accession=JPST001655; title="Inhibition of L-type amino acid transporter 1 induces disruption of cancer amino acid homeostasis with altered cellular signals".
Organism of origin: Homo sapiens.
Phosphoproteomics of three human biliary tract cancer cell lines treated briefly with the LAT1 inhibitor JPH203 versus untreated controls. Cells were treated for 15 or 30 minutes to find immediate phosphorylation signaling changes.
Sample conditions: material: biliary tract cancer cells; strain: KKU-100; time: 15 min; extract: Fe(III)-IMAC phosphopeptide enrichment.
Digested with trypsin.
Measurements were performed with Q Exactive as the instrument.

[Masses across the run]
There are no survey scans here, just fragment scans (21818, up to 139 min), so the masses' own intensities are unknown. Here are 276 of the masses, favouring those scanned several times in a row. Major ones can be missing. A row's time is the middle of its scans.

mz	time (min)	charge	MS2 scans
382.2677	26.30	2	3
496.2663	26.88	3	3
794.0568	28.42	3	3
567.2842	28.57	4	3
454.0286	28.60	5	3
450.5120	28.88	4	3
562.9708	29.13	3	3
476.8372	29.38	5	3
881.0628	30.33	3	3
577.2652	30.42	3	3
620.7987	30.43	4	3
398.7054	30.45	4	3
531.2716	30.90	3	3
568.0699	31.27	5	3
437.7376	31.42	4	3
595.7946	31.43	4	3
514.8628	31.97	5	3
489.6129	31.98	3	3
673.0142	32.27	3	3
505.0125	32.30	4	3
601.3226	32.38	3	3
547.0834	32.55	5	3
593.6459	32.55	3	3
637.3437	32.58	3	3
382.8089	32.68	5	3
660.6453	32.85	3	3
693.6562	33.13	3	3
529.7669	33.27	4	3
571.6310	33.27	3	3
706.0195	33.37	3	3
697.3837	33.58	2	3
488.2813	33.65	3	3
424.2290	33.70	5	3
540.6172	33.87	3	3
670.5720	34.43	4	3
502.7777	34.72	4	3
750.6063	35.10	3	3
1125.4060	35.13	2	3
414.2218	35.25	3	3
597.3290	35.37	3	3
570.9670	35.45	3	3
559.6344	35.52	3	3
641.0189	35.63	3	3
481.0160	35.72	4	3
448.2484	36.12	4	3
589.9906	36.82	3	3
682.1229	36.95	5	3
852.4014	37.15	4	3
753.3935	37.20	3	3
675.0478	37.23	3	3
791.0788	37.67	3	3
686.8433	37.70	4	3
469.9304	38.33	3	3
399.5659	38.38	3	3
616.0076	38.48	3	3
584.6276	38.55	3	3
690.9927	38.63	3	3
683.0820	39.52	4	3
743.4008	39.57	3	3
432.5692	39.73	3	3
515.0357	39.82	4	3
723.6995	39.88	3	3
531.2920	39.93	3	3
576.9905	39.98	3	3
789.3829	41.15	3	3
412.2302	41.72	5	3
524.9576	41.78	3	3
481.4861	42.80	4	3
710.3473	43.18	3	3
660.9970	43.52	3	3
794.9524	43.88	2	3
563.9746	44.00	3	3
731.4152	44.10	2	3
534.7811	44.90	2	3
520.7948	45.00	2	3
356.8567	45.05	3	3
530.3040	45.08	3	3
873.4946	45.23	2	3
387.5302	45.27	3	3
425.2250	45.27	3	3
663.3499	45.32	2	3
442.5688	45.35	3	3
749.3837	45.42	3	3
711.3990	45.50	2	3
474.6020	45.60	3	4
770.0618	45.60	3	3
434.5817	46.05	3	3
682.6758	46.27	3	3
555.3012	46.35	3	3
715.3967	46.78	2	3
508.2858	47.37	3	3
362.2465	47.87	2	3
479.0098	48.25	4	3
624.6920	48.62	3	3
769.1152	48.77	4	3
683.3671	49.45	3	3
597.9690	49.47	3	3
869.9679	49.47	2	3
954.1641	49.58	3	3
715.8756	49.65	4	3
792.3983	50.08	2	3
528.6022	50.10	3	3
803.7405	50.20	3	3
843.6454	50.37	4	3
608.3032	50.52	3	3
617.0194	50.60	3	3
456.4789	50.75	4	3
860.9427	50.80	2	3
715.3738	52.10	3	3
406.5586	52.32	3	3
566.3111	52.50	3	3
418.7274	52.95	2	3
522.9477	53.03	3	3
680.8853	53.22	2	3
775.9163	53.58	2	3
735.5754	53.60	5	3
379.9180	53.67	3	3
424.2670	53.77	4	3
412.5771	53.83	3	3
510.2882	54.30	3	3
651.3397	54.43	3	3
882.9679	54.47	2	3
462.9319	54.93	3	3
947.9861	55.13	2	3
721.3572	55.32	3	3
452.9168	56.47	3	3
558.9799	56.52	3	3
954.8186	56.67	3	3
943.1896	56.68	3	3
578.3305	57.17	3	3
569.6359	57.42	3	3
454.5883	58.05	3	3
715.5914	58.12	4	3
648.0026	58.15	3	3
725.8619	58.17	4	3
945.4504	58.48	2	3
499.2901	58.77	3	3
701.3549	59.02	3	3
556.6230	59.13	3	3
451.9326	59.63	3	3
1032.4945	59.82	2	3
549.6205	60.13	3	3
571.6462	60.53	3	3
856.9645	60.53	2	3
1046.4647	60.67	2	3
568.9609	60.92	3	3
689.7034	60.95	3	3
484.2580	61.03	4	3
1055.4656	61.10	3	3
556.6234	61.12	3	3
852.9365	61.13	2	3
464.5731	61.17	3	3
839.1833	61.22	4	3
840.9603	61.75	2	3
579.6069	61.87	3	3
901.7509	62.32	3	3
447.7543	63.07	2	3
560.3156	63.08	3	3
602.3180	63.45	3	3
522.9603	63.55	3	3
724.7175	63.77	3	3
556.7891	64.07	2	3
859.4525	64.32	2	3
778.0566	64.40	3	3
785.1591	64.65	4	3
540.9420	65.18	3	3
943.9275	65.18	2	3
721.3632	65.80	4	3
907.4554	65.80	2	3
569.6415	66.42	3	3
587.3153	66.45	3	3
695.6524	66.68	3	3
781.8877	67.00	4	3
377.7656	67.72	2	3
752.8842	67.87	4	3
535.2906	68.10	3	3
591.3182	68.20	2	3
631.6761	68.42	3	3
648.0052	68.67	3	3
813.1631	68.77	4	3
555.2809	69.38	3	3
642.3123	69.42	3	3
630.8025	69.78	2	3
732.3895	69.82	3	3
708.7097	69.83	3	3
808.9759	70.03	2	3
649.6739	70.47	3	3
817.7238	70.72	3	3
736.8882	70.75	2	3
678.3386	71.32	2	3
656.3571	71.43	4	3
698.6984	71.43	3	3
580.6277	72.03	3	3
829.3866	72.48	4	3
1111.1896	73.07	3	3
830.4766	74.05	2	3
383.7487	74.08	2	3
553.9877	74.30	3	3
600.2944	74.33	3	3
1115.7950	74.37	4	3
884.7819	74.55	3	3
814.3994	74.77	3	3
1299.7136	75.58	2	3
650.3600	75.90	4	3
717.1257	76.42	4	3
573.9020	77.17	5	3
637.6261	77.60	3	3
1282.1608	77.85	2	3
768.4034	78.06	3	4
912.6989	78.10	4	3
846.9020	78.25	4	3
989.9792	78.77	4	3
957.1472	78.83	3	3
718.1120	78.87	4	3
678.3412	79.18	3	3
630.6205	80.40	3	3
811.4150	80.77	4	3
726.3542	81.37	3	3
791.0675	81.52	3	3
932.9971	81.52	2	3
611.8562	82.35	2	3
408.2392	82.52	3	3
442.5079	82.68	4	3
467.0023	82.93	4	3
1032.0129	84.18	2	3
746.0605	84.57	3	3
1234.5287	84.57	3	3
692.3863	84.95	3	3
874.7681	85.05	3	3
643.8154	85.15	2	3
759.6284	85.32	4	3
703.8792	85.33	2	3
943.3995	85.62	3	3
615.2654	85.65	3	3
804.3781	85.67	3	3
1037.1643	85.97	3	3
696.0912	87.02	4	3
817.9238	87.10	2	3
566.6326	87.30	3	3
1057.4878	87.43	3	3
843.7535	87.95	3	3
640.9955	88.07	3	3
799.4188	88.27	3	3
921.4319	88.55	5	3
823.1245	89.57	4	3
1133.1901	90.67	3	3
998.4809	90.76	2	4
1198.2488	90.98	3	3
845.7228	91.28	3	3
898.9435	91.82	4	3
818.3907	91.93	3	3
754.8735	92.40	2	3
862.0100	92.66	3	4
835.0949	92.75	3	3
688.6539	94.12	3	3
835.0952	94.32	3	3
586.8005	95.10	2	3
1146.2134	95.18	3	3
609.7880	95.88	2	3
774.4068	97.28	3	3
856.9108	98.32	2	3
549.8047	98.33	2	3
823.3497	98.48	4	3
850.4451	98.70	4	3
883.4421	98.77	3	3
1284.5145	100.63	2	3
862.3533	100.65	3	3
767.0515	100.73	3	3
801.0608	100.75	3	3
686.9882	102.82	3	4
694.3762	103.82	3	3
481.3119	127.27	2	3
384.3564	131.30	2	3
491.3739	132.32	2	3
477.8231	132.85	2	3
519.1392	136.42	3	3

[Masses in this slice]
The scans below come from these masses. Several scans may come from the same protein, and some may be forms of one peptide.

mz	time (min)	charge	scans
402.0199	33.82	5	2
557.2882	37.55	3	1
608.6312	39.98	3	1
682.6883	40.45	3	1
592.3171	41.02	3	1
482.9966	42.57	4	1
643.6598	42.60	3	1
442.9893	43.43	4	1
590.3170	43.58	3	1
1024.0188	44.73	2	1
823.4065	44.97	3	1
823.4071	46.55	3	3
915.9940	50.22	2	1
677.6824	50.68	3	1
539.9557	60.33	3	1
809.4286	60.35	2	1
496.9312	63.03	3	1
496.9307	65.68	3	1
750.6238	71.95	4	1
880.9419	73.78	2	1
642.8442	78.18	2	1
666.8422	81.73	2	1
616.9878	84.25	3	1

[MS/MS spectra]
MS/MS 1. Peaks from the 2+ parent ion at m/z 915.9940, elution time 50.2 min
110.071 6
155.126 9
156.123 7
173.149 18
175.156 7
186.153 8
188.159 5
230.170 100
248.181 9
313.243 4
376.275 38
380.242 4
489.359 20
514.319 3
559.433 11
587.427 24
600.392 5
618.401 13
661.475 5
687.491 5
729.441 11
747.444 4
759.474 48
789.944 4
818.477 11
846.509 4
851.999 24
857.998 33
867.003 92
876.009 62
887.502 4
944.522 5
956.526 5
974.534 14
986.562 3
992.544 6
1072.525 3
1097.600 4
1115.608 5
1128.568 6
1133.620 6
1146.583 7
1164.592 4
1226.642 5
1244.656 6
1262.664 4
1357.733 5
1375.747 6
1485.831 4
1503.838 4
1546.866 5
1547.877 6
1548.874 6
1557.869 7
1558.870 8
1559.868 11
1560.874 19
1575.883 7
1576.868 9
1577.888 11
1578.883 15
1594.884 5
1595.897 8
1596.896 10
Candidates, best first: {"(tmt)-K(tmt)GDSS(ph)AEELK(tmt)": "near certain, 98%"}
Source protein: Large ribosomal subunit protein eL13 (RPL13, P26373)
Fragment annotation:
230.17,whole tag
867.00,p-H3PO4++
759.47,b3
376.28,y1
587.43,b1
489.36,y2
974.53,y7-H3PO4
618.40,y3
559.43,a1
818.48,y5
1146.58,y9-H3PO4
1244.66,b8-H3PO4
1115.61,b7-H3PO4
600.39,y3-H2O
1357.73,b9-H3PO4
747.44,y4
887.50,y6-H3PO4
846.51,b4
986.56,b6-H3PO4

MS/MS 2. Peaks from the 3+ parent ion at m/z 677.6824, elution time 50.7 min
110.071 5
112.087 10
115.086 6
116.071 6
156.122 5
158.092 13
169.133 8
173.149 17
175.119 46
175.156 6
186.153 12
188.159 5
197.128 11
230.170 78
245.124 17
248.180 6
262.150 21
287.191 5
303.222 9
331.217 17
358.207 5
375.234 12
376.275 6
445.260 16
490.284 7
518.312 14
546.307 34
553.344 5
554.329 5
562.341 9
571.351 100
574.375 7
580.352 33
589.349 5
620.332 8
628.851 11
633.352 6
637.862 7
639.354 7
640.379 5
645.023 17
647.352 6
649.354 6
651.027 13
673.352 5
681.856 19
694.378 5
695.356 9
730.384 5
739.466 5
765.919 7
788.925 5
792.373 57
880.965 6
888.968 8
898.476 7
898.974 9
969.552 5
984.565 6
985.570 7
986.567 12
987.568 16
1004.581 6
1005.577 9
Candidates, best first: {"(tmt)-TNT(ph)MN(deam)GSK(tmt)SPVISR": "toss-up, 50%", "(tmt)-TNTMNGSK(tmt)S(ph)PVISR picked at isotope +1": "toss-up, 40%"}
Source protein: Protein enabled homolog (ENAH, Q8N8S7)
Fragment annotation (first sequence):
571.35,y5
230.17,whole tag
175.12,y1
580.35,y9++
262.15,y2
681.86,b9-H3PO4++
245.12,y2-NH3
645.02,p-H3PO4+++
331.22,b1
445.26,b2
158.09,y1-NH3
375.23,y3
197.13,internal PV
112.09,immonium R-NH3
303.22,a1
169.13,internal PV-CO
637.86,y10++
694.38,y11-H2O++
553.34,y5-H2O
554.33,y5-NH3
358.21,y3-NH3
730.38,b10-H3PO4++
589.35,internal GSK(tmt)S
640.38,y6-H2O

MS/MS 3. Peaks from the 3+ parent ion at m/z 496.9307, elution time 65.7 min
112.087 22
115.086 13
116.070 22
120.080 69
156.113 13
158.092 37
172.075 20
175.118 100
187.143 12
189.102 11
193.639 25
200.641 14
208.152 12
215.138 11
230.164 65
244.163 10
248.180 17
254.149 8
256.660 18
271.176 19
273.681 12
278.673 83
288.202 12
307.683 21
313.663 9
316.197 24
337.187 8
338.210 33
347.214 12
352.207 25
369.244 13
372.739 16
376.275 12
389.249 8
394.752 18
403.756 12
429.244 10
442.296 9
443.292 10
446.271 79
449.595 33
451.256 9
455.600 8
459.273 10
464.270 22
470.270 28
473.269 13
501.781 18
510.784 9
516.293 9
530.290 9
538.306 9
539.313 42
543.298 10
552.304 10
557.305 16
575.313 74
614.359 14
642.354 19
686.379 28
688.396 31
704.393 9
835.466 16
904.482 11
Candidates, best first: {"(tmt)-RTS(ph)FLEGTLR": "near certain, 98%"}
Source protein: Unconventional myosin-X (MYO10, Q9HD67)
Fragment annotation:
175.12,y1
278.67,b3-H3PO4++
446.27,y4
575.31,y5
120.08,immonium F
158.09,y1-NH3
688.40,y6
193.64,b1++
352.21,b4-H3PO4++
464.27,p-H3PO4+++
112.09,immonium R-NH3
271.18,y2-NH3
501.78,b7-H3PO4++
557.31,y5-H2O
835.47,y7
473.27,b6-H3PO4++
288.20,y2
187.14,internal TL-CO
904.48,y8-H3PO4
215.14,internal TL
552.30,b8-H3PO4++
244.16,b2++
429.24,y4-NH3
389.25,y3

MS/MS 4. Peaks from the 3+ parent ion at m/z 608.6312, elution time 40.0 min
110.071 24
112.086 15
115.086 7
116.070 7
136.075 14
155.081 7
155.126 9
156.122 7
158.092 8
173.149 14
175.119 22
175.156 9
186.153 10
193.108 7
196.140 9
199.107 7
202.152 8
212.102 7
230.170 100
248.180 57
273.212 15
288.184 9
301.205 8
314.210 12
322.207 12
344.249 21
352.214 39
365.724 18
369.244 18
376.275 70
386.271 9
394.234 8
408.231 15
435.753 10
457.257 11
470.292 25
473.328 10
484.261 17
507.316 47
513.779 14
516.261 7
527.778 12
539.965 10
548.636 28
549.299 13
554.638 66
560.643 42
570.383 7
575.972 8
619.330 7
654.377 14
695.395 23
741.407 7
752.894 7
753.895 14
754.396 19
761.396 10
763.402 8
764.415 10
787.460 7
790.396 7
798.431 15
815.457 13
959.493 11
Candidates, best first: {"(tmt)-RTPSSGM(ox)S(ph)STMK(tmt)": "near certain, 98%"}
Source protein: E3 ubiquitin-protein ligase UBR4 (UBR4, Q5T4S7)
Fragment annotation:
230.17,whole tag
376.28,y1
507.32,y2
470.29,b2-NH3
695.40,y4
408.23,b6++
798.43,b6-NH3
112.09,immonium R-NH3
654.38,b4-NH3
815.46,b6
764.42,y5-H3PO4
386.27,b1
575.97,p-H3PO4+++
516.26,b8-H3PO4++
787.46,a6
741.41,b5-NH3

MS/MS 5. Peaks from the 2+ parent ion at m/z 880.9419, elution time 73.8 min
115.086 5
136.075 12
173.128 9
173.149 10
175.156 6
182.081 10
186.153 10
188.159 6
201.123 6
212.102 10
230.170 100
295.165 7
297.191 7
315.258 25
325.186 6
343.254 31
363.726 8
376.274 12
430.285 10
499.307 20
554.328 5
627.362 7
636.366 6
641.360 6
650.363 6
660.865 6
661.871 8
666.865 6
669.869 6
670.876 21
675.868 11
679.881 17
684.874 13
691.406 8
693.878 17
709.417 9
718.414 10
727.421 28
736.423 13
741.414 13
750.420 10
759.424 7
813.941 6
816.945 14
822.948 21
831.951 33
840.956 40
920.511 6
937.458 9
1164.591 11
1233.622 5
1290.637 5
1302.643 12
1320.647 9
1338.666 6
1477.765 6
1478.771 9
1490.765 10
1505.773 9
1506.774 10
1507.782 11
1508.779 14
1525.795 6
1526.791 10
Candidates, best first: none found

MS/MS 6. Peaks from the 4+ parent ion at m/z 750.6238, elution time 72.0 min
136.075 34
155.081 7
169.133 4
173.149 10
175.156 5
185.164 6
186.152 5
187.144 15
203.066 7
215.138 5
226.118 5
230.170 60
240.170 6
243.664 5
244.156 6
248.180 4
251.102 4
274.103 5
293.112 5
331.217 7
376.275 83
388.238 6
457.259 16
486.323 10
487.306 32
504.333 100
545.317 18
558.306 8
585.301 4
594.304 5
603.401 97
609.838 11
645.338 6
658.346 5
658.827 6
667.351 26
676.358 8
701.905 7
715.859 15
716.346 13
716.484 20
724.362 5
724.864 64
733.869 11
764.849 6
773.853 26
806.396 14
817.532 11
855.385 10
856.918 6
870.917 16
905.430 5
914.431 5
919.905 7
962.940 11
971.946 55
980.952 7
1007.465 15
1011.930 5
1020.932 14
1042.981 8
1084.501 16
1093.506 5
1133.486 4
Candidates, best first: {"(tmt)-TGS(ph)TSSK(tmt)EDDYESDAATIVQK(tmt)": "likely, 80%", "(tmt)-TGST(ph)SSK(tmt)EDDYESDAATIVQK(tmt)": "long shot, 10%", "(tmt)-TGSTS(ph)SK(tmt)EDDYESDAATIVQK(tmt)": "long shot, 5%"}
The doubt is over which residue is modified.
Source protein: E3 ubiquitin-protein ligase UBR4 (UBR4, Q5T4S7)
Fragment annotation (first sequence):
504.33,y2
603.40,y3
376.28,y1
724.86,b10-H3PO4++
230.17,whole tag
971.95,b14-H3PO4++
136.08,immonium Y
487.31,y2-NH3
773.85,b10++
667.35,b9-H3PO4++
716.48,y4
545.32,b7-H3PO4++
457.26,b3-H3PO4
870.92,b12-H3PO4++
187.14,internal TI-CO
1007.47,b15-H3PO4++
1020.93,b14++
806.40,b11-H3PO4++
716.35,b9++
609.84,b8-H3PO4++
817.53,y5
486.32,y2-H2O
855.39,b11++
558.31,b4-H3PO4
1042.98,b16-H3PO4++
203.07,internal SD
331.22,b1
919.91,b12++
388.24,b2
764.85,b10-H2O++
645.34,b5-H3PO4
244.16,y2-NH3++
658.83,b8++
215.14,internal TI
914.43,b13-H3PO4++
274.10,internal SDA
1093.51,b17-H3PO4++
293.11,internal YE
1011.93,b14-H2O++
594.30,b7++
585.30,b7-H2O++
1133.49,b17-H2O++

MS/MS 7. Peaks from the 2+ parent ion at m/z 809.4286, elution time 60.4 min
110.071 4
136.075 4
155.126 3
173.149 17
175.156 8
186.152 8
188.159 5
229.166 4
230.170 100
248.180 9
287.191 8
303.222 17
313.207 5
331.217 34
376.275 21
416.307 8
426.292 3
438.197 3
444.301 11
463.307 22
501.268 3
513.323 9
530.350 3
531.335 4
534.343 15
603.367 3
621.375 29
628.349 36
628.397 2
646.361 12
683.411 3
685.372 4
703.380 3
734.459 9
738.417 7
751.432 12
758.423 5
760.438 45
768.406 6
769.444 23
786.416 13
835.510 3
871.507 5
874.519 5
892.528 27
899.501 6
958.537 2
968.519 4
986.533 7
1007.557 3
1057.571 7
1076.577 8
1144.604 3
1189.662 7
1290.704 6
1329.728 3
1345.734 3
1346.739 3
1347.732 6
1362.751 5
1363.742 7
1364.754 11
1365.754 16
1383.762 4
Candidates, best first: {"(tmt)-TIS(ph)DGTISASK(tmt)": "likely, 75%", "(tmt)-TISDGT(ph)ISASK(tmt)": "long shot, 25%"}
The doubt is over which residue is modified.
Source protein: Formin-binding protein 1-like (FNBP1L, Q5T0N5)
Fragment annotation (first sequence):
230.17,whole tag
760.44,p-H3PO4++
628.35,b4-H3PO4
331.22,b1
621.38,y4
892.53,y7
463.31,y2
376.28,y1
303.22,a1
534.34,y3
786.42,b6-H3PO4
444.30,b2
513.32,b3-H3PO4
734.46,y5
1076.58,y9-H3PO4
416.31,a2
986.53,b8-H3PO4
1189.66,y10-H3PO4
1057.57,b9-H3PO4
899.50,b7-H3PO4
874.52,y7-H2O
685.37,b5-H3PO4
603.37,y4-H2O
1007.56,y8
835.51,y6
426.29,b2-H2O
1144.60,b10-H3PO4

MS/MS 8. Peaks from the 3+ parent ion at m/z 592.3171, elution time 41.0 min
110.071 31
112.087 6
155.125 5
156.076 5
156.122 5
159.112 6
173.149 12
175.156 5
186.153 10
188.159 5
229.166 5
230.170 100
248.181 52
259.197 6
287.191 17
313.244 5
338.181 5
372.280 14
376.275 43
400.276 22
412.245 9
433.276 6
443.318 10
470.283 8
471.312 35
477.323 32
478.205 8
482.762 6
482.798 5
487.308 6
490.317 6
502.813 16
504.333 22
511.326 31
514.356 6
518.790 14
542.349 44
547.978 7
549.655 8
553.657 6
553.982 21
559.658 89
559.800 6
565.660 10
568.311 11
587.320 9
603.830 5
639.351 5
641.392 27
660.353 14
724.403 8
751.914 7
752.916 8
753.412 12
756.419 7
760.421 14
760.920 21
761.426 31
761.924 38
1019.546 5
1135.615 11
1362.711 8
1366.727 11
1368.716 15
Candidates, best first: {"(tmt)-GLAAPGS(ph)RDHQK(tmt)": "near certain, 99%"}
Source protein: Transmembrane protein 41B (TMEM41B, Q5BJD5)
Fragment annotation:
230.17,whole tag
559.66,p-H3PO4+++
542.35,b4
376.28,y1
471.31,b3
110.07,immonium H
641.39,y3
504.33,y2
400.28,b2
287.19,b1
518.79,b9-H3PO4++
372.28,a2
1135.62,y8-H3PO4
568.31,y8-H3PO4++
443.32,a3
587.32,b10-H3PO4++
756.42,y4
514.36,a4
487.31,y2-NH3
259.20,a1
112.09,immonium R-NH3
639.35,y10-H3PO4++
603.83,y9-H3PO4++

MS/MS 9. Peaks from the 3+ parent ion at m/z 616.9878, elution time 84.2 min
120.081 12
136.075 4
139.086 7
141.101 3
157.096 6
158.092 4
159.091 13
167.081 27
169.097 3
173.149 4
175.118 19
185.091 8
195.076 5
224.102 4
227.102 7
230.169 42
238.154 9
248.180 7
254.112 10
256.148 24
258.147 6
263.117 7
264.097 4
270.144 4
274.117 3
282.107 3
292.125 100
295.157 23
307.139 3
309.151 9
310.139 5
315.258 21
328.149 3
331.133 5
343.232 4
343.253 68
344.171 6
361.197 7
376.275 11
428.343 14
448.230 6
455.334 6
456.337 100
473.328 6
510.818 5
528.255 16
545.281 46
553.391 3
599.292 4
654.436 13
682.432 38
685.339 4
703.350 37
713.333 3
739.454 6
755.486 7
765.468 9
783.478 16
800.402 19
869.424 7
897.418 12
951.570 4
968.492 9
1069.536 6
Candidates, best first: {"(tmt)-LLPETVS(ph)PSAPSWR": "near certain, 99%"}
Source protein: Chromobox protein homolog 6 (CBX6, O95503)
Fragment annotation:
456.34,b2
343.25,b1
545.28,y4
230.17,whole tag
682.43,b4
703.35,y6
167.08,internal PS-H2O
315.26,a1
175.12,y1
800.40,y7
528.26,y4-NH3
783.48,b5
428.34,a2
159.09,immonium W
654.44,a4
765.47,b5-H2O
968.49,y9-H3PO4
185.09,internal PS
361.20,y2
869.42,y8-H3PO4
227.10,internal PE
755.49,a5
448.23,y3
1069.54,y10-H3PO4
157.10,internal PS-CO
344.17,y2-NH3
310.14,internal PET-H2O
158.09,y1-NH3
685.34,y6-H2O
599.29,y5-NH3
951.57,b7-H3PO4
274.12,internal SW
328.15,internal PET
553.39,b3
169.10,internal AP
141.10,internal AP-CO

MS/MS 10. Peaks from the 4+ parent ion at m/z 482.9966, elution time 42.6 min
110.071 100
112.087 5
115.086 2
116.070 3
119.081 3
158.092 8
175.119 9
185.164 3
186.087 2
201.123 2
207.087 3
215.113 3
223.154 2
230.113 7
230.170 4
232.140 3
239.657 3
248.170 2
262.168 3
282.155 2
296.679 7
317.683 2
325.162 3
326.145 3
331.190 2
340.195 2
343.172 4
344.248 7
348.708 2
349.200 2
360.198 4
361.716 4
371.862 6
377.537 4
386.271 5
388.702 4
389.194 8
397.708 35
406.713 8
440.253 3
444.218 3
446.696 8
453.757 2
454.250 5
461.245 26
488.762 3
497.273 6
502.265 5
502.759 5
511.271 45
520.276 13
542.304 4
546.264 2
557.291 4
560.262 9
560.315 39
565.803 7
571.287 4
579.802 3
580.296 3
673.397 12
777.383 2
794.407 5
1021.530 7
Candidates, best first: {"(tmt)-RHS(ph)SDINHLVTQGR": "very likely, 90%", "(tmt)-RHSS(ph)DINHLVTQGR": "long shot, 10%"}
The doubt is over which residue is modified.
Source protein: Formin-binding protein 1-like (FNBP1L, Q5T0N5)
Fragment annotation (first sequence):
110.07,immonium H
511.27,b7-H3PO4++
560.32,y5
397.71,b5-H3PO4++
461.25,y4
673.40,y6
560.26,b7++
175.12,y1
158.09,y1-NH3
446.70,b5++
296.68,b3-H3PO4++
1021.53,b7-H3PO4
230.11,internal TQ
386.27,b1
794.41,b5-H3PO4
112.09,immonium R-NH3
454.25,b6-H3PO4++
360.20,y3
343.17,y3-NH3
230.17,whole tag
542.30,y5-H2O
444.22,y4-NH3
579.80,b8-H3PO4++
262.17,b2++
232.14,y2
215.11,y2-NH3
340.20,b4-H3PO4++
201.12,internal VT
186.09,internal QG

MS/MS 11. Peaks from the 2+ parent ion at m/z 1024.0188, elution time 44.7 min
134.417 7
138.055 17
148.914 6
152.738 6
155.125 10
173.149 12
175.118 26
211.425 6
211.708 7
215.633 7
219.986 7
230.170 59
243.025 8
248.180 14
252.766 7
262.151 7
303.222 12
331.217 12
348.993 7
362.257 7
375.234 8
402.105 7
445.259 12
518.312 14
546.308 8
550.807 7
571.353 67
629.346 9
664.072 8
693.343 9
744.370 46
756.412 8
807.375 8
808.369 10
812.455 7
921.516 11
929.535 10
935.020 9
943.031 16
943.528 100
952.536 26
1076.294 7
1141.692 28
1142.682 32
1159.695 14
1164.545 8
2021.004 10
Candidates, best first: {"(tmt)-TNTM(ox)N(deam)GS(ph)K(tmt)SPVISR": "likely, 75%", "(tmt)-TNTM(ox)NGSK(tmt)S(ph)PVISR picked at isotope +1": "long shot, 15%"}
Source protein: Protein enabled homolog (ENAH, Q8N8S7)
Fragment annotation (first sequence):
571.35,y5
230.17,whole tag
744.37,b5-CH4SO
1141.69,y9-H3PO4
175.12,y1
518.31,a3
331.22,b1
445.26,b2
303.22,a1
808.37,b5
693.34,b4
629.35,b4-CH4SO
546.31,b3
375.23,y3
262.15,y2

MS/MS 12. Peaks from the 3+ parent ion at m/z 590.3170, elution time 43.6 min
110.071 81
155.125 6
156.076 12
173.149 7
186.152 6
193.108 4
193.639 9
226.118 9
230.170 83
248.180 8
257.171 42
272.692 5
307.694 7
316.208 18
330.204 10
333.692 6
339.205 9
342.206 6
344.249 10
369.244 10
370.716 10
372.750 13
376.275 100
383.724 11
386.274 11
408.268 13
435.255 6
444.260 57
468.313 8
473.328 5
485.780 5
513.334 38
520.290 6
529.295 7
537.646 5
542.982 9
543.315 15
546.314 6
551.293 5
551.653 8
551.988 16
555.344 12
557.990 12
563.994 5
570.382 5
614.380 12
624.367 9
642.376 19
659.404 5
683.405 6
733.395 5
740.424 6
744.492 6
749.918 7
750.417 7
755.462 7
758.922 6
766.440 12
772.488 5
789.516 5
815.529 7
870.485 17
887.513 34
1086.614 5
Candidates, best first: {"(tmt)-RVSSLDTS(ph)THK(tmt)": "likely, 75%", "(tmt)-RVSSLDT(ph)STHK(tmt)": "long shot, 25%"}
The doubt is over which residue is modified.
Source protein: ATP-dependent RNA helicase DDX50 (DDX50, Q9BQ39)
Fragment annotation (first sequence):
376.28,y1
230.17,whole tag
110.07,immonium H
444.26,b6++
257.17,y2++
513.33,y2
887.51,b6
642.38,b4-NH3
870.49,b6-NH3
614.38,y3
555.34,b3-NH3
386.27,b1
330.20,b4++
193.64,b1++
468.31,b2-NH3
755.46,b5-NH3
529.30,b8-H3PO4++
307.69,y3++
683.41,y4-H3PO4
342.21,y4-H3PO4++
435.26,b6-H2O++
744.49,a5
485.78,b7-H2O++
772.49,b5
659.40,b4

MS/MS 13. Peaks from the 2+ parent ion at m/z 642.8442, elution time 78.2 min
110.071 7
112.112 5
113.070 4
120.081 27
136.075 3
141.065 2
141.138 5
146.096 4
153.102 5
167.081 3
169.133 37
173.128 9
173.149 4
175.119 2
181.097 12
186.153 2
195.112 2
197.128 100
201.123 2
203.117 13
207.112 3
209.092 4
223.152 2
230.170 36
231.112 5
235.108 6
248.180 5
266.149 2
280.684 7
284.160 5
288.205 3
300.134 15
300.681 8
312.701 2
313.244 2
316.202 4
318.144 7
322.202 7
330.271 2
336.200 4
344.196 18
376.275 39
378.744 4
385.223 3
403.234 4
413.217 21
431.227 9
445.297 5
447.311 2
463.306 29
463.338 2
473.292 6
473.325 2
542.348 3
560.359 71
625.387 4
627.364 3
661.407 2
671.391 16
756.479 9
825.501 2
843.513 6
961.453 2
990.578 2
Candidates, best first: no confident match

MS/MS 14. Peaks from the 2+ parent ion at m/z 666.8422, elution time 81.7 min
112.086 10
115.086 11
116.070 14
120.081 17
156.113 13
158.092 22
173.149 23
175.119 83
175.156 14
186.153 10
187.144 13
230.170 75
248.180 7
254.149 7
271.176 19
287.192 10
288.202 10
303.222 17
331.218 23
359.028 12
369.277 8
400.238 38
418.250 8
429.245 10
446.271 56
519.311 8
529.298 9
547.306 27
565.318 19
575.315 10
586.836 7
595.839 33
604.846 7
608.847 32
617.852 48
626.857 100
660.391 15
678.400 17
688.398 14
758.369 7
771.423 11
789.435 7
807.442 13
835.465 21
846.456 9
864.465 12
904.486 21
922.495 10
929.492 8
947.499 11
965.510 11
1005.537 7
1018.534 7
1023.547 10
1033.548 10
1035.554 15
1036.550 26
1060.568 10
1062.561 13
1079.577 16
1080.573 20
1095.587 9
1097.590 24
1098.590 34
Relative to scan 3, this peptide measures about 156.10 Da lighter. Recurring here: scan 3's y1, y2, y4, y5, y6 and y7.
Candidates, best first: {"(tmt)-TS(ph)FLEGTLR": "near certain, 98%"}
Source protein: Unconventional myosin-X (MYO10, Q9HD67)
Fragment annotation:
175.12,y1
230.17,whole tag
446.27,y4
617.85,p-H3PO4++
400.24,b2-H3PO4
547.31,b3-H3PO4
331.22,b1
158.09,y1-NH3
904.49,y8-H3PO4
835.47,y7
271.18,y2-NH3
120.08,immonium F
303.22,a1
660.39,b4-H3PO4
688.40,y6
947.50,b7-H3PO4
575.32,y5
288.20,y2
112.09,immonium R-NH3
429.25,y4-NH3
846.46,b6-H3PO4
789.44,b5-H3PO4
758.37,b4

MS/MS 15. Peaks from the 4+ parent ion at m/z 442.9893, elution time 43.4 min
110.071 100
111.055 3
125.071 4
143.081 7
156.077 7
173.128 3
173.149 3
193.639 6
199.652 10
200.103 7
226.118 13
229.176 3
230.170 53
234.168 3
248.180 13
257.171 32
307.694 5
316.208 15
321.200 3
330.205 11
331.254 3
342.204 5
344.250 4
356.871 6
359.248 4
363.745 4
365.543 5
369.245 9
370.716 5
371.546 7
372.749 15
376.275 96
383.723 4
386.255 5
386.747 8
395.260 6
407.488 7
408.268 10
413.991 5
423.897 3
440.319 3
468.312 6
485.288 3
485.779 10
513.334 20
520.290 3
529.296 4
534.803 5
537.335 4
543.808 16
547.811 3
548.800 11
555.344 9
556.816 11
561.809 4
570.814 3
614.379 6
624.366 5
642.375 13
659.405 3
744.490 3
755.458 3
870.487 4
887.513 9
Candidates, best first: {"(tmt)-RVSSLDTS(ph)THK(tmt)": "toss-up, 50%", "(tmt)-RVSSLDT(ph)STHK(tmt)": "toss-up, 45%"}
The doubt is over which residue is modified.
Source protein: ATP-dependent RNA helicase DDX50 (DDX50, Q9BQ39)
Fragment annotation (first sequence):
110.07,immonium H
376.28,y1
230.17,whole tag
257.17,y2++
513.33,y2
642.38,b4-NH3
330.21,b4++
485.78,b7-H2O++
887.51,b6
555.34,b3-NH3
386.75,b5++
193.64,b1++
468.31,b2-NH3
614.38,y3
342.20,y4-H3PO4++
307.69,y3++
359.25,y1-NH3
529.30,b8-H3PO4++
870.49,b6-NH3
321.20,b4-H2O++
234.17,b2-H2O++
659.41,b4
755.46,b5-NH3

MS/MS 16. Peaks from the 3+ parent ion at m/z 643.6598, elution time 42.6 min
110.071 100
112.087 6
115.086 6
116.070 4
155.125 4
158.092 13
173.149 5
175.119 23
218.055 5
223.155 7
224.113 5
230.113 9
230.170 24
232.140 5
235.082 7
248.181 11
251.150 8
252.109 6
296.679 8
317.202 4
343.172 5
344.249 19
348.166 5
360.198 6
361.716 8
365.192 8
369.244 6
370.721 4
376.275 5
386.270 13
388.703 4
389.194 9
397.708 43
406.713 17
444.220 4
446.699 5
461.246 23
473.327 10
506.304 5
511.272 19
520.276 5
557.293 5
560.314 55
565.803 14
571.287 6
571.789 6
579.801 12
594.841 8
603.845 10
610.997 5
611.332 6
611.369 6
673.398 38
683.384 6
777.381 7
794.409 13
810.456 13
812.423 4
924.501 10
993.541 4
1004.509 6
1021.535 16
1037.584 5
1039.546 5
Same neutral mass as scan 10, at another charge and at about the same time. Shared peaks include scan 10's b1, b5++, y1, y2, y3, y4, y5 and y6.
Candidates, best first: {"(tmt)-RHS(ph)SDINHLVTQGR": "very likely, 90%", "(tmt)-RHSS(ph)DINHLVTQGR": "long shot, 10%"}
The doubt is over which residue is modified.
Source protein: Formin-binding protein 1-like (FNBP1L, Q5T0N5)
Fragment annotation (first sequence):
110.07,immonium H
560.31,y5
397.71,b5-H3PO4++
673.40,y6
230.17,whole tag
175.12,y1
461.25,y4
511.27,b7-H3PO4++
1021.54,b7-H3PO4
386.27,b1
158.09,y1-NH3
810.46,y7
794.41,b5-H3PO4
579.80,b8-H3PO4++
924.50,y8
230.11,internal TQ
365.19,internal INH
251.15,internal HL
296.68,b3-H3PO4++
223.16,internal HL-CO
252.11,internal NH
611.33,p-H3PO4+++ 13C
360.20,y3
112.09,immonium R-NH3
224.11,internal NH-CO
232.14,y2
506.30,b2-NH3
343.17,y3-NH3
1037.58,y9
446.70,b5++
611.00,p-H3PO4+++
444.22,y4-NH3

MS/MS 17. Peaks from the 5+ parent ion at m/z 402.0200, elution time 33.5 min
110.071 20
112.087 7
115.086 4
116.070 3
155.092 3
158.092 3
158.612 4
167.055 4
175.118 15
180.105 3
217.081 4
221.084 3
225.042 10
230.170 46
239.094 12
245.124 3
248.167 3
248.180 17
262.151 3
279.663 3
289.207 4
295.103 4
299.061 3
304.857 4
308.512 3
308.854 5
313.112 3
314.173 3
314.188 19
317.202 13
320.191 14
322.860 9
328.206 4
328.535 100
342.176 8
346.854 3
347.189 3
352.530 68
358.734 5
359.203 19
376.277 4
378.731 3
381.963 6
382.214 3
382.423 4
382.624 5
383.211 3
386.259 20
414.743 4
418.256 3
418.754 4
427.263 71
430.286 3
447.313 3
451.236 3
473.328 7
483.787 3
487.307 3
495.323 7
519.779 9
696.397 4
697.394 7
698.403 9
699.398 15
Candidates, best first: {"(tmt)-SLS(ph)RERN(deam)HK(tmt)PSR": "likely, 65%", "(tmt)-SLS(ph)RERNHK(tmt)PSR picked at isotope +1": "long shot, 25%"}
Deamidation and a 13C precursor both add about 1 Da.
Source protein: Serine/arginine-rich splicing factor 3 (SRSF3, P84103)
Fragment annotation (first sequence):
427.26,y5++
230.17,whole tag
110.07,immonium H
359.20,y3
175.12,y1
317.20,b1
342.18,y3-NH3
112.09,immonium R-NH3
358.73,y4++
382.62,p-H3PO4^5 13C
418.75,y5-NH3++
696.40,y9-H2O++
289.21,a1
328.21,b4-H3PO4++
382.42,p-H3PO4^5
262.15,y2
180.11,y3++
418.26,y5-H2O++
430.29,b2
158.09,y1-NH3
245.12,y2-NH3

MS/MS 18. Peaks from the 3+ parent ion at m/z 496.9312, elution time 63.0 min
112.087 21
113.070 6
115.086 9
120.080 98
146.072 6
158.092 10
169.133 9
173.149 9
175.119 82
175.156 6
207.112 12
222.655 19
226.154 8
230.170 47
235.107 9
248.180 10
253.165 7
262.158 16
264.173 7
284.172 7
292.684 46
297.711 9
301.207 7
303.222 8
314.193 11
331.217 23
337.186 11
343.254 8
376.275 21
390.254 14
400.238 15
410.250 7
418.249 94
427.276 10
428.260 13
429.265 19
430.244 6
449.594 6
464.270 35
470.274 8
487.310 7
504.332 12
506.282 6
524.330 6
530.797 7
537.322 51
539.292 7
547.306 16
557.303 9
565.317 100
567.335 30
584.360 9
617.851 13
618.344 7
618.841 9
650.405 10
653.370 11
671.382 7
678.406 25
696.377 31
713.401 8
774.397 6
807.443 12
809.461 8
Candidates, best first: {"(tmt)-TSFLEGT(ph)LRR": "near certain, 99%"}
Source protein: Unconventional myosin-X (MYO10, Q9HD67)
Fragment annotation:
565.32,b3
120.08,immonium F
418.25,b2
175.12,y1
537.32,a3
230.17,whole tag
292.68,y5-H3PO4++
464.27,p-H3PO4+++
678.41,b4
331.22,b1
112.09,immonium R-NH3
222.66,y3++
547.31,b3-H2O
400.24,b2-H2O
390.25,a2
807.44,b5
207.11,internal SF-CO
314.19,y2-NH3
427.28,y3-NH3
650.41,a4
158.09,y1-NH3
584.36,y5-H3PO4
235.11,internal SF
713.40,y6-H3PO4
303.22,a1
264.17,y4-H3PO4++
530.80,y9-H3PO4++

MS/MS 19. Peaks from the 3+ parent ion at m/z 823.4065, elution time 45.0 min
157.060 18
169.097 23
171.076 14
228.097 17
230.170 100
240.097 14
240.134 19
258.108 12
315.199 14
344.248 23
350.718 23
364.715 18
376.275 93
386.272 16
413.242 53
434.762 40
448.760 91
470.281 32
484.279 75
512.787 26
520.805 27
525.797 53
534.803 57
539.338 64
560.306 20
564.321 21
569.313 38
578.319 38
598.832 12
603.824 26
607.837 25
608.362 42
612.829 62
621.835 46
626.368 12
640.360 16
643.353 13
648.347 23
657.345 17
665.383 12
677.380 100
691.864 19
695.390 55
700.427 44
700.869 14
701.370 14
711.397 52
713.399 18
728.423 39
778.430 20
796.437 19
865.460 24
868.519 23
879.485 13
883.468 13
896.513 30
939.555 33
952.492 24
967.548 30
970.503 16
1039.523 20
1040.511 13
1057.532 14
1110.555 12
Candidates, best first: {"(tmt)-RSPSAPAATSSASSST(ph)SSYK(tmt)": "long shot, 35%", "(tmt)-RSPSAPAATSSASSSTS(ph)SYK(tmt)": "long shot, 30%", "(tmt)-RSPSAPAATSSASSSTSS(ph)YK(tmt)": "long shot, 25%", "(tmt)-RSPSAPAATSSASSS(ph)TSSYK(tmt)": "long shot, 5%"}
The doubt is over which residue is modified.
Source protein: Leucine-rich repeat-containing protein 41 (LRRC41, Q15345)
Fragment annotation (first sequence):
230.17,whole tag
376.28,y1
448.76,b7++
484.28,b8++
539.34,y2
612.83,b11-H2O++
534.80,b9++
695.39,y4-H2O
525.80,b9-H2O++
413.24,b6++
711.40,b5-NH3
621.84,b11++
700.43,a5
608.36,y3-H2O
728.42,b5
578.32,b10++
569.31,b10-H2O++
939.56,a8
967.55,b8
896.51,b7
868.52,a7
169.10,internal AP
648.35,b12-H2O++
240.13,internal APA
691.86,b13-H2O++
796.44,y5-H3PO4
364.72,b5++
713.40,y4
970.50,y7-H3PO4
386.27,b1
640.36,b4-NH3
1057.53,y8-H3PO4
701.37,b13++ 13C
700.87,b13++
883.47,y6-H3PO4
879.49,b7-NH3
626.37,y3

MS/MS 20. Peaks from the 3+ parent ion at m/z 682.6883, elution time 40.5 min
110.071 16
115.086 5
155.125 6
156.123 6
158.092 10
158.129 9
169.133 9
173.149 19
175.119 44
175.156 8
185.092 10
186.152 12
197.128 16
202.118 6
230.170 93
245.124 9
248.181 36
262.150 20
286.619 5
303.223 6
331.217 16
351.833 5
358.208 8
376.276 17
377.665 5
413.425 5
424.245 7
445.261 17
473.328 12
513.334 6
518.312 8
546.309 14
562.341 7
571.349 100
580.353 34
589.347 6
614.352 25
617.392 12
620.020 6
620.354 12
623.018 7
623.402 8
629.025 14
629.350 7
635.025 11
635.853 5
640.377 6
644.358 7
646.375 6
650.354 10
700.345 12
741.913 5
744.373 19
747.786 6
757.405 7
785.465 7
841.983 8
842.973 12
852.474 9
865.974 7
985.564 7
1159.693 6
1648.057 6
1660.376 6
Candidates, best first: {"(tmt)-TNTM(ox)NGSK(tmt)S(ph)PVISR": "very likely, 90%", "(tmt)-TNT(ph)M(ox)NGSK(tmt)SPVISR": "long shot, 5%"}
The doubt is over which residue is modified.
Source protein: Protein enabled homolog (ENAH, Q8N8S7)
Fragment annotation (first sequence):
571.35,y5
230.17,whole tag
175.12,y1
262.15,y2
445.26,b2
331.22,b1
546.31,b3
158.09,y1-NH3
245.12,y2-NH3
518.31,a3
358.21,y3-NH3
303.22,a1
640.38,y6-H3PO4

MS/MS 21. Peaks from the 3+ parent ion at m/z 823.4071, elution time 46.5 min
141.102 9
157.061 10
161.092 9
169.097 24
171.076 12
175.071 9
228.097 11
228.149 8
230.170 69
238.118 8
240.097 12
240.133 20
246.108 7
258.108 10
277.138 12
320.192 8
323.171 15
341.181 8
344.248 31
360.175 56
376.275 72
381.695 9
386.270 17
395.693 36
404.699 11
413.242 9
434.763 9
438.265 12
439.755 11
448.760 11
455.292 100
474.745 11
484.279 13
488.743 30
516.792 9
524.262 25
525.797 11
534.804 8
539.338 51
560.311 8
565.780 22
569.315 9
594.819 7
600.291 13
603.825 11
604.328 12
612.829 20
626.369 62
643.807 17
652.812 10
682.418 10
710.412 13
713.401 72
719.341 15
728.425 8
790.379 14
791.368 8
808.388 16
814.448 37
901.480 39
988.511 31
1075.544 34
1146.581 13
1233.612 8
Candidates, best first: {"(tmt)-RS(ph)PSAPAATSSASSSTSSYK(tmt)": "near certain, 99%"}
Source protein: Leucine-rich repeat-containing protein 41 (LRRC41, Q15345)
Fragment annotation:
455.29,b2-H3PO4
376.28,y1
713.40,y4
230.17,whole tag
626.37,y3
360.18,b4-H2O++
539.34,y2
901.48,y6
814.45,y5
395.69,b5-H2O++
1075.54,y8
988.51,y7
488.74,b7++
524.26,b8++
169.10,internal AP
565.78,b9-H2O++
612.83,b11-H3PO4++
240.13,internal APA
386.27,b1
808.39,b5
719.34,b4-H2O
790.38,b5-H2O
1146.58,y9
710.41,b5-H3PO4
277.14,b2++
525.80,b9-H3PO4++
404.70,b5++
228.10,internal SSA-H2O
439.76,b7-H3PO4++
652.81,b11-H2O++
157.06,internal SS-H2O
569.32,b10-H3PO4++
141.10,internal AP-CO
175.07,internal SS
1233.61,y10
791.37,b5-NH3
228.15,b2-H3PO4++
320.19,b4-H3PO4++
341.18,internal PAAT
246.11,internal SSA

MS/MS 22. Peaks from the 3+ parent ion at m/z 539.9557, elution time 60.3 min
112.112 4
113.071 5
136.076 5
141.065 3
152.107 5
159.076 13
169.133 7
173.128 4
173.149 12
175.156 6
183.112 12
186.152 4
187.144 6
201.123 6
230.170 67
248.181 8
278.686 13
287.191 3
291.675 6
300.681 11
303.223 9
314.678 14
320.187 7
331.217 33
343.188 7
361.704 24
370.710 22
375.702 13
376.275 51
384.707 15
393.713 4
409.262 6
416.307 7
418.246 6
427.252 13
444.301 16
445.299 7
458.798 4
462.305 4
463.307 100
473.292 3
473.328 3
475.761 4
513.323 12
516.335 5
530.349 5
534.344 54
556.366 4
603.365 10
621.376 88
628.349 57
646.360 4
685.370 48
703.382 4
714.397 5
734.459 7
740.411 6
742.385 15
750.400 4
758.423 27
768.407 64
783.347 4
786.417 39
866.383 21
Candidates, best first: {"(tmt)-TIS(ph)DGTISASK(tmt)": "near certain, 99%"}
Source protein: Formin-binding protein 1-like (FNBP1L, Q5T0N5)
Fragment annotation:
463.31,y2
621.38,y4
230.17,whole tag
628.35,b4-H3PO4
534.34,y3
376.28,y1
685.37,b5-H3PO4
786.42,b6-H3PO4
331.22,b1
866.38,b6-H2O
444.30,b2
159.08,internal GT
183.11,internal IS-H2O
513.32,b3-H3PO4
603.37,y4-H2O
303.22,a1
445.30,y2-H2O
734.46,y5
416.31,a2
201.12,internal IS
516.34,y3-H2O
783.35,b5
173.13,internal IS-CO
141.07,internal GT-H2O

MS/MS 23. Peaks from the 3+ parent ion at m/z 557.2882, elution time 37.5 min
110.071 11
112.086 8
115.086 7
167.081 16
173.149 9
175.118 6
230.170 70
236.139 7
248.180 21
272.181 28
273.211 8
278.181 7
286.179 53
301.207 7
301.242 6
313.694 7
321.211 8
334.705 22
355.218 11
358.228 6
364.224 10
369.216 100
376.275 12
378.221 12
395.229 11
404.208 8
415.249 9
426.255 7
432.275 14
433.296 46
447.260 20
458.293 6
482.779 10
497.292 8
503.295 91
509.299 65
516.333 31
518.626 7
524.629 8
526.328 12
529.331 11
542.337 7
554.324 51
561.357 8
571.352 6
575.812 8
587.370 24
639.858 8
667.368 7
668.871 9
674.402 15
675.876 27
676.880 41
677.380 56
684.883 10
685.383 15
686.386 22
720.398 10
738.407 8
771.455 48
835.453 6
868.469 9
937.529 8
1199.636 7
Candidates, best first: {"(tmt)-AGGRPS(ph)PSAM(ox)GK(tmt)": "near certain, 98%"}
Source protein: La-related protein 4B (LARP4B, Q92615)
Fragment annotation:
369.22,b6-H3PO4++
230.17,whole tag
286.18,b4++
554.32,b4-NH3
771.46,y6-CH4SO
433.30,y2
516.33,y3-CH4SO
587.37,y4-CH4SO
334.71,b5++
674.40,y5-CH4SO
376.28,y1
415.25,b3
738.41,y5
524.63,p-H3PO4+++
112.09,immonium R-NH3
273.21,a1
301.21,b1
571.35,b4
835.45,y6
358.23,b2

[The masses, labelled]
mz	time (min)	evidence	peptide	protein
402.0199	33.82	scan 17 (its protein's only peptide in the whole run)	(tmt)-SLS(ph)RERN(deam)HK(tmt)PSR (uncertain)	SRSF3 (rests on one peptide)
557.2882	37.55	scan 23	(tmt)-AGGRPS(ph)PSAM(ox)GK(tmt)	LARP4B
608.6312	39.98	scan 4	(tmt)-RTPSSGM(ox)S(ph)STMK(tmt)	UBR4
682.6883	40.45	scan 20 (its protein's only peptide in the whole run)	(tmt)-TNTM(ox)NGSK(tmt)S(ph)PVISR (site uncertain)	ENAH (rests on one peptide)
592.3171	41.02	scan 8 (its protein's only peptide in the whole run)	(tmt)-GLAAPGS(ph)RDHQK(tmt)	TMEM41B (rests on one peptide)
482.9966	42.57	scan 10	(tmt)-RHS(ph)SDINHLVTQGR (site uncertain)	FNBP1L
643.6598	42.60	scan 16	(tmt)-RHS(ph)SDINHLVTQGR (site uncertain)	FNBP1L
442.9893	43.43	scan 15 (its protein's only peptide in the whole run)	(tmt)-RVSSLDTS(ph)THK(tmt) (site uncertain)	DDX50 (rests on one peptide)
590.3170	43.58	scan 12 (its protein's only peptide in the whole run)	(tmt)-RVSSLDTS(ph)THK(tmt) (site uncertain)	DDX50 (rests on one peptide)
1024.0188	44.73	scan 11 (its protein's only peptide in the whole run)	(tmt)-TNTM(ox)N(deam)GS(ph)K(tmt)SPVISR (modification uncertain)	ENAH (rests on one peptide)
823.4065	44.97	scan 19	(tmt)-RSPSAPAATSSASSST(ph)SSYK(tmt) (site uncertain)	LRRC41
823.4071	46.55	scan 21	(tmt)-RS(ph)PSAPAATSSASSSTSSYK(tmt)	LRRC41
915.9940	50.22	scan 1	(tmt)-K(tmt)GDSS(ph)AEELK(tmt)	RPL13
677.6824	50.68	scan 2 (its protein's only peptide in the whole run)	(tmt)-TNT(ph)MN(deam)GSK(tmt)SPVISR (modification uncertain)	ENAH (rests on one peptide)
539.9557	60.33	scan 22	(tmt)-TIS(ph)DGTISASK(tmt)	FNBP1L
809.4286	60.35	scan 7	(tmt)-TIS(ph)DGTISASK(tmt) (site uncertain)	FNBP1L
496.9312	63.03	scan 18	(tmt)-TSFLEGT(ph)LRR	MYO10
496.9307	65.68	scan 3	(tmt)-RTS(ph)FLEGTLR	MYO10
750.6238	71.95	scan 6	(tmt)-TGS(ph)TSSK(tmt)EDDYESDAATIVQK(tmt) (site uncertain)	UBR4
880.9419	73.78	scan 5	unknown	-
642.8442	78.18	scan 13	unknown	-
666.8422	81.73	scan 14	(tmt)-TS(ph)FLEGTLR	MYO10
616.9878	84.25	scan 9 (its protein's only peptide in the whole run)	(tmt)-LLPETVS(ph)PSAPSWR	CBX6 (rests on one peptide)

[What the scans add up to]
- Scans 3, 14 and 18: 3 peptides of Unconventional myosin-X (MYO10, Q9HD67). These scans cover residues 1881-1891 of its 2058 residues.
- Scans 4 and 6: 2 peptides of E3 ubiquitin-protein ligase UBR4 (UBR4, Q5T4S7). These scans cover residues 360-380 and 1730-1741 of its 5183 residues.
- Scans 7, 10, 16 and 22: 2 peptides of Formin-binding protein 1-like (FNBP1L, Q5T0N5). These scans cover residues 293-303 and 486-499 of its 605 residues.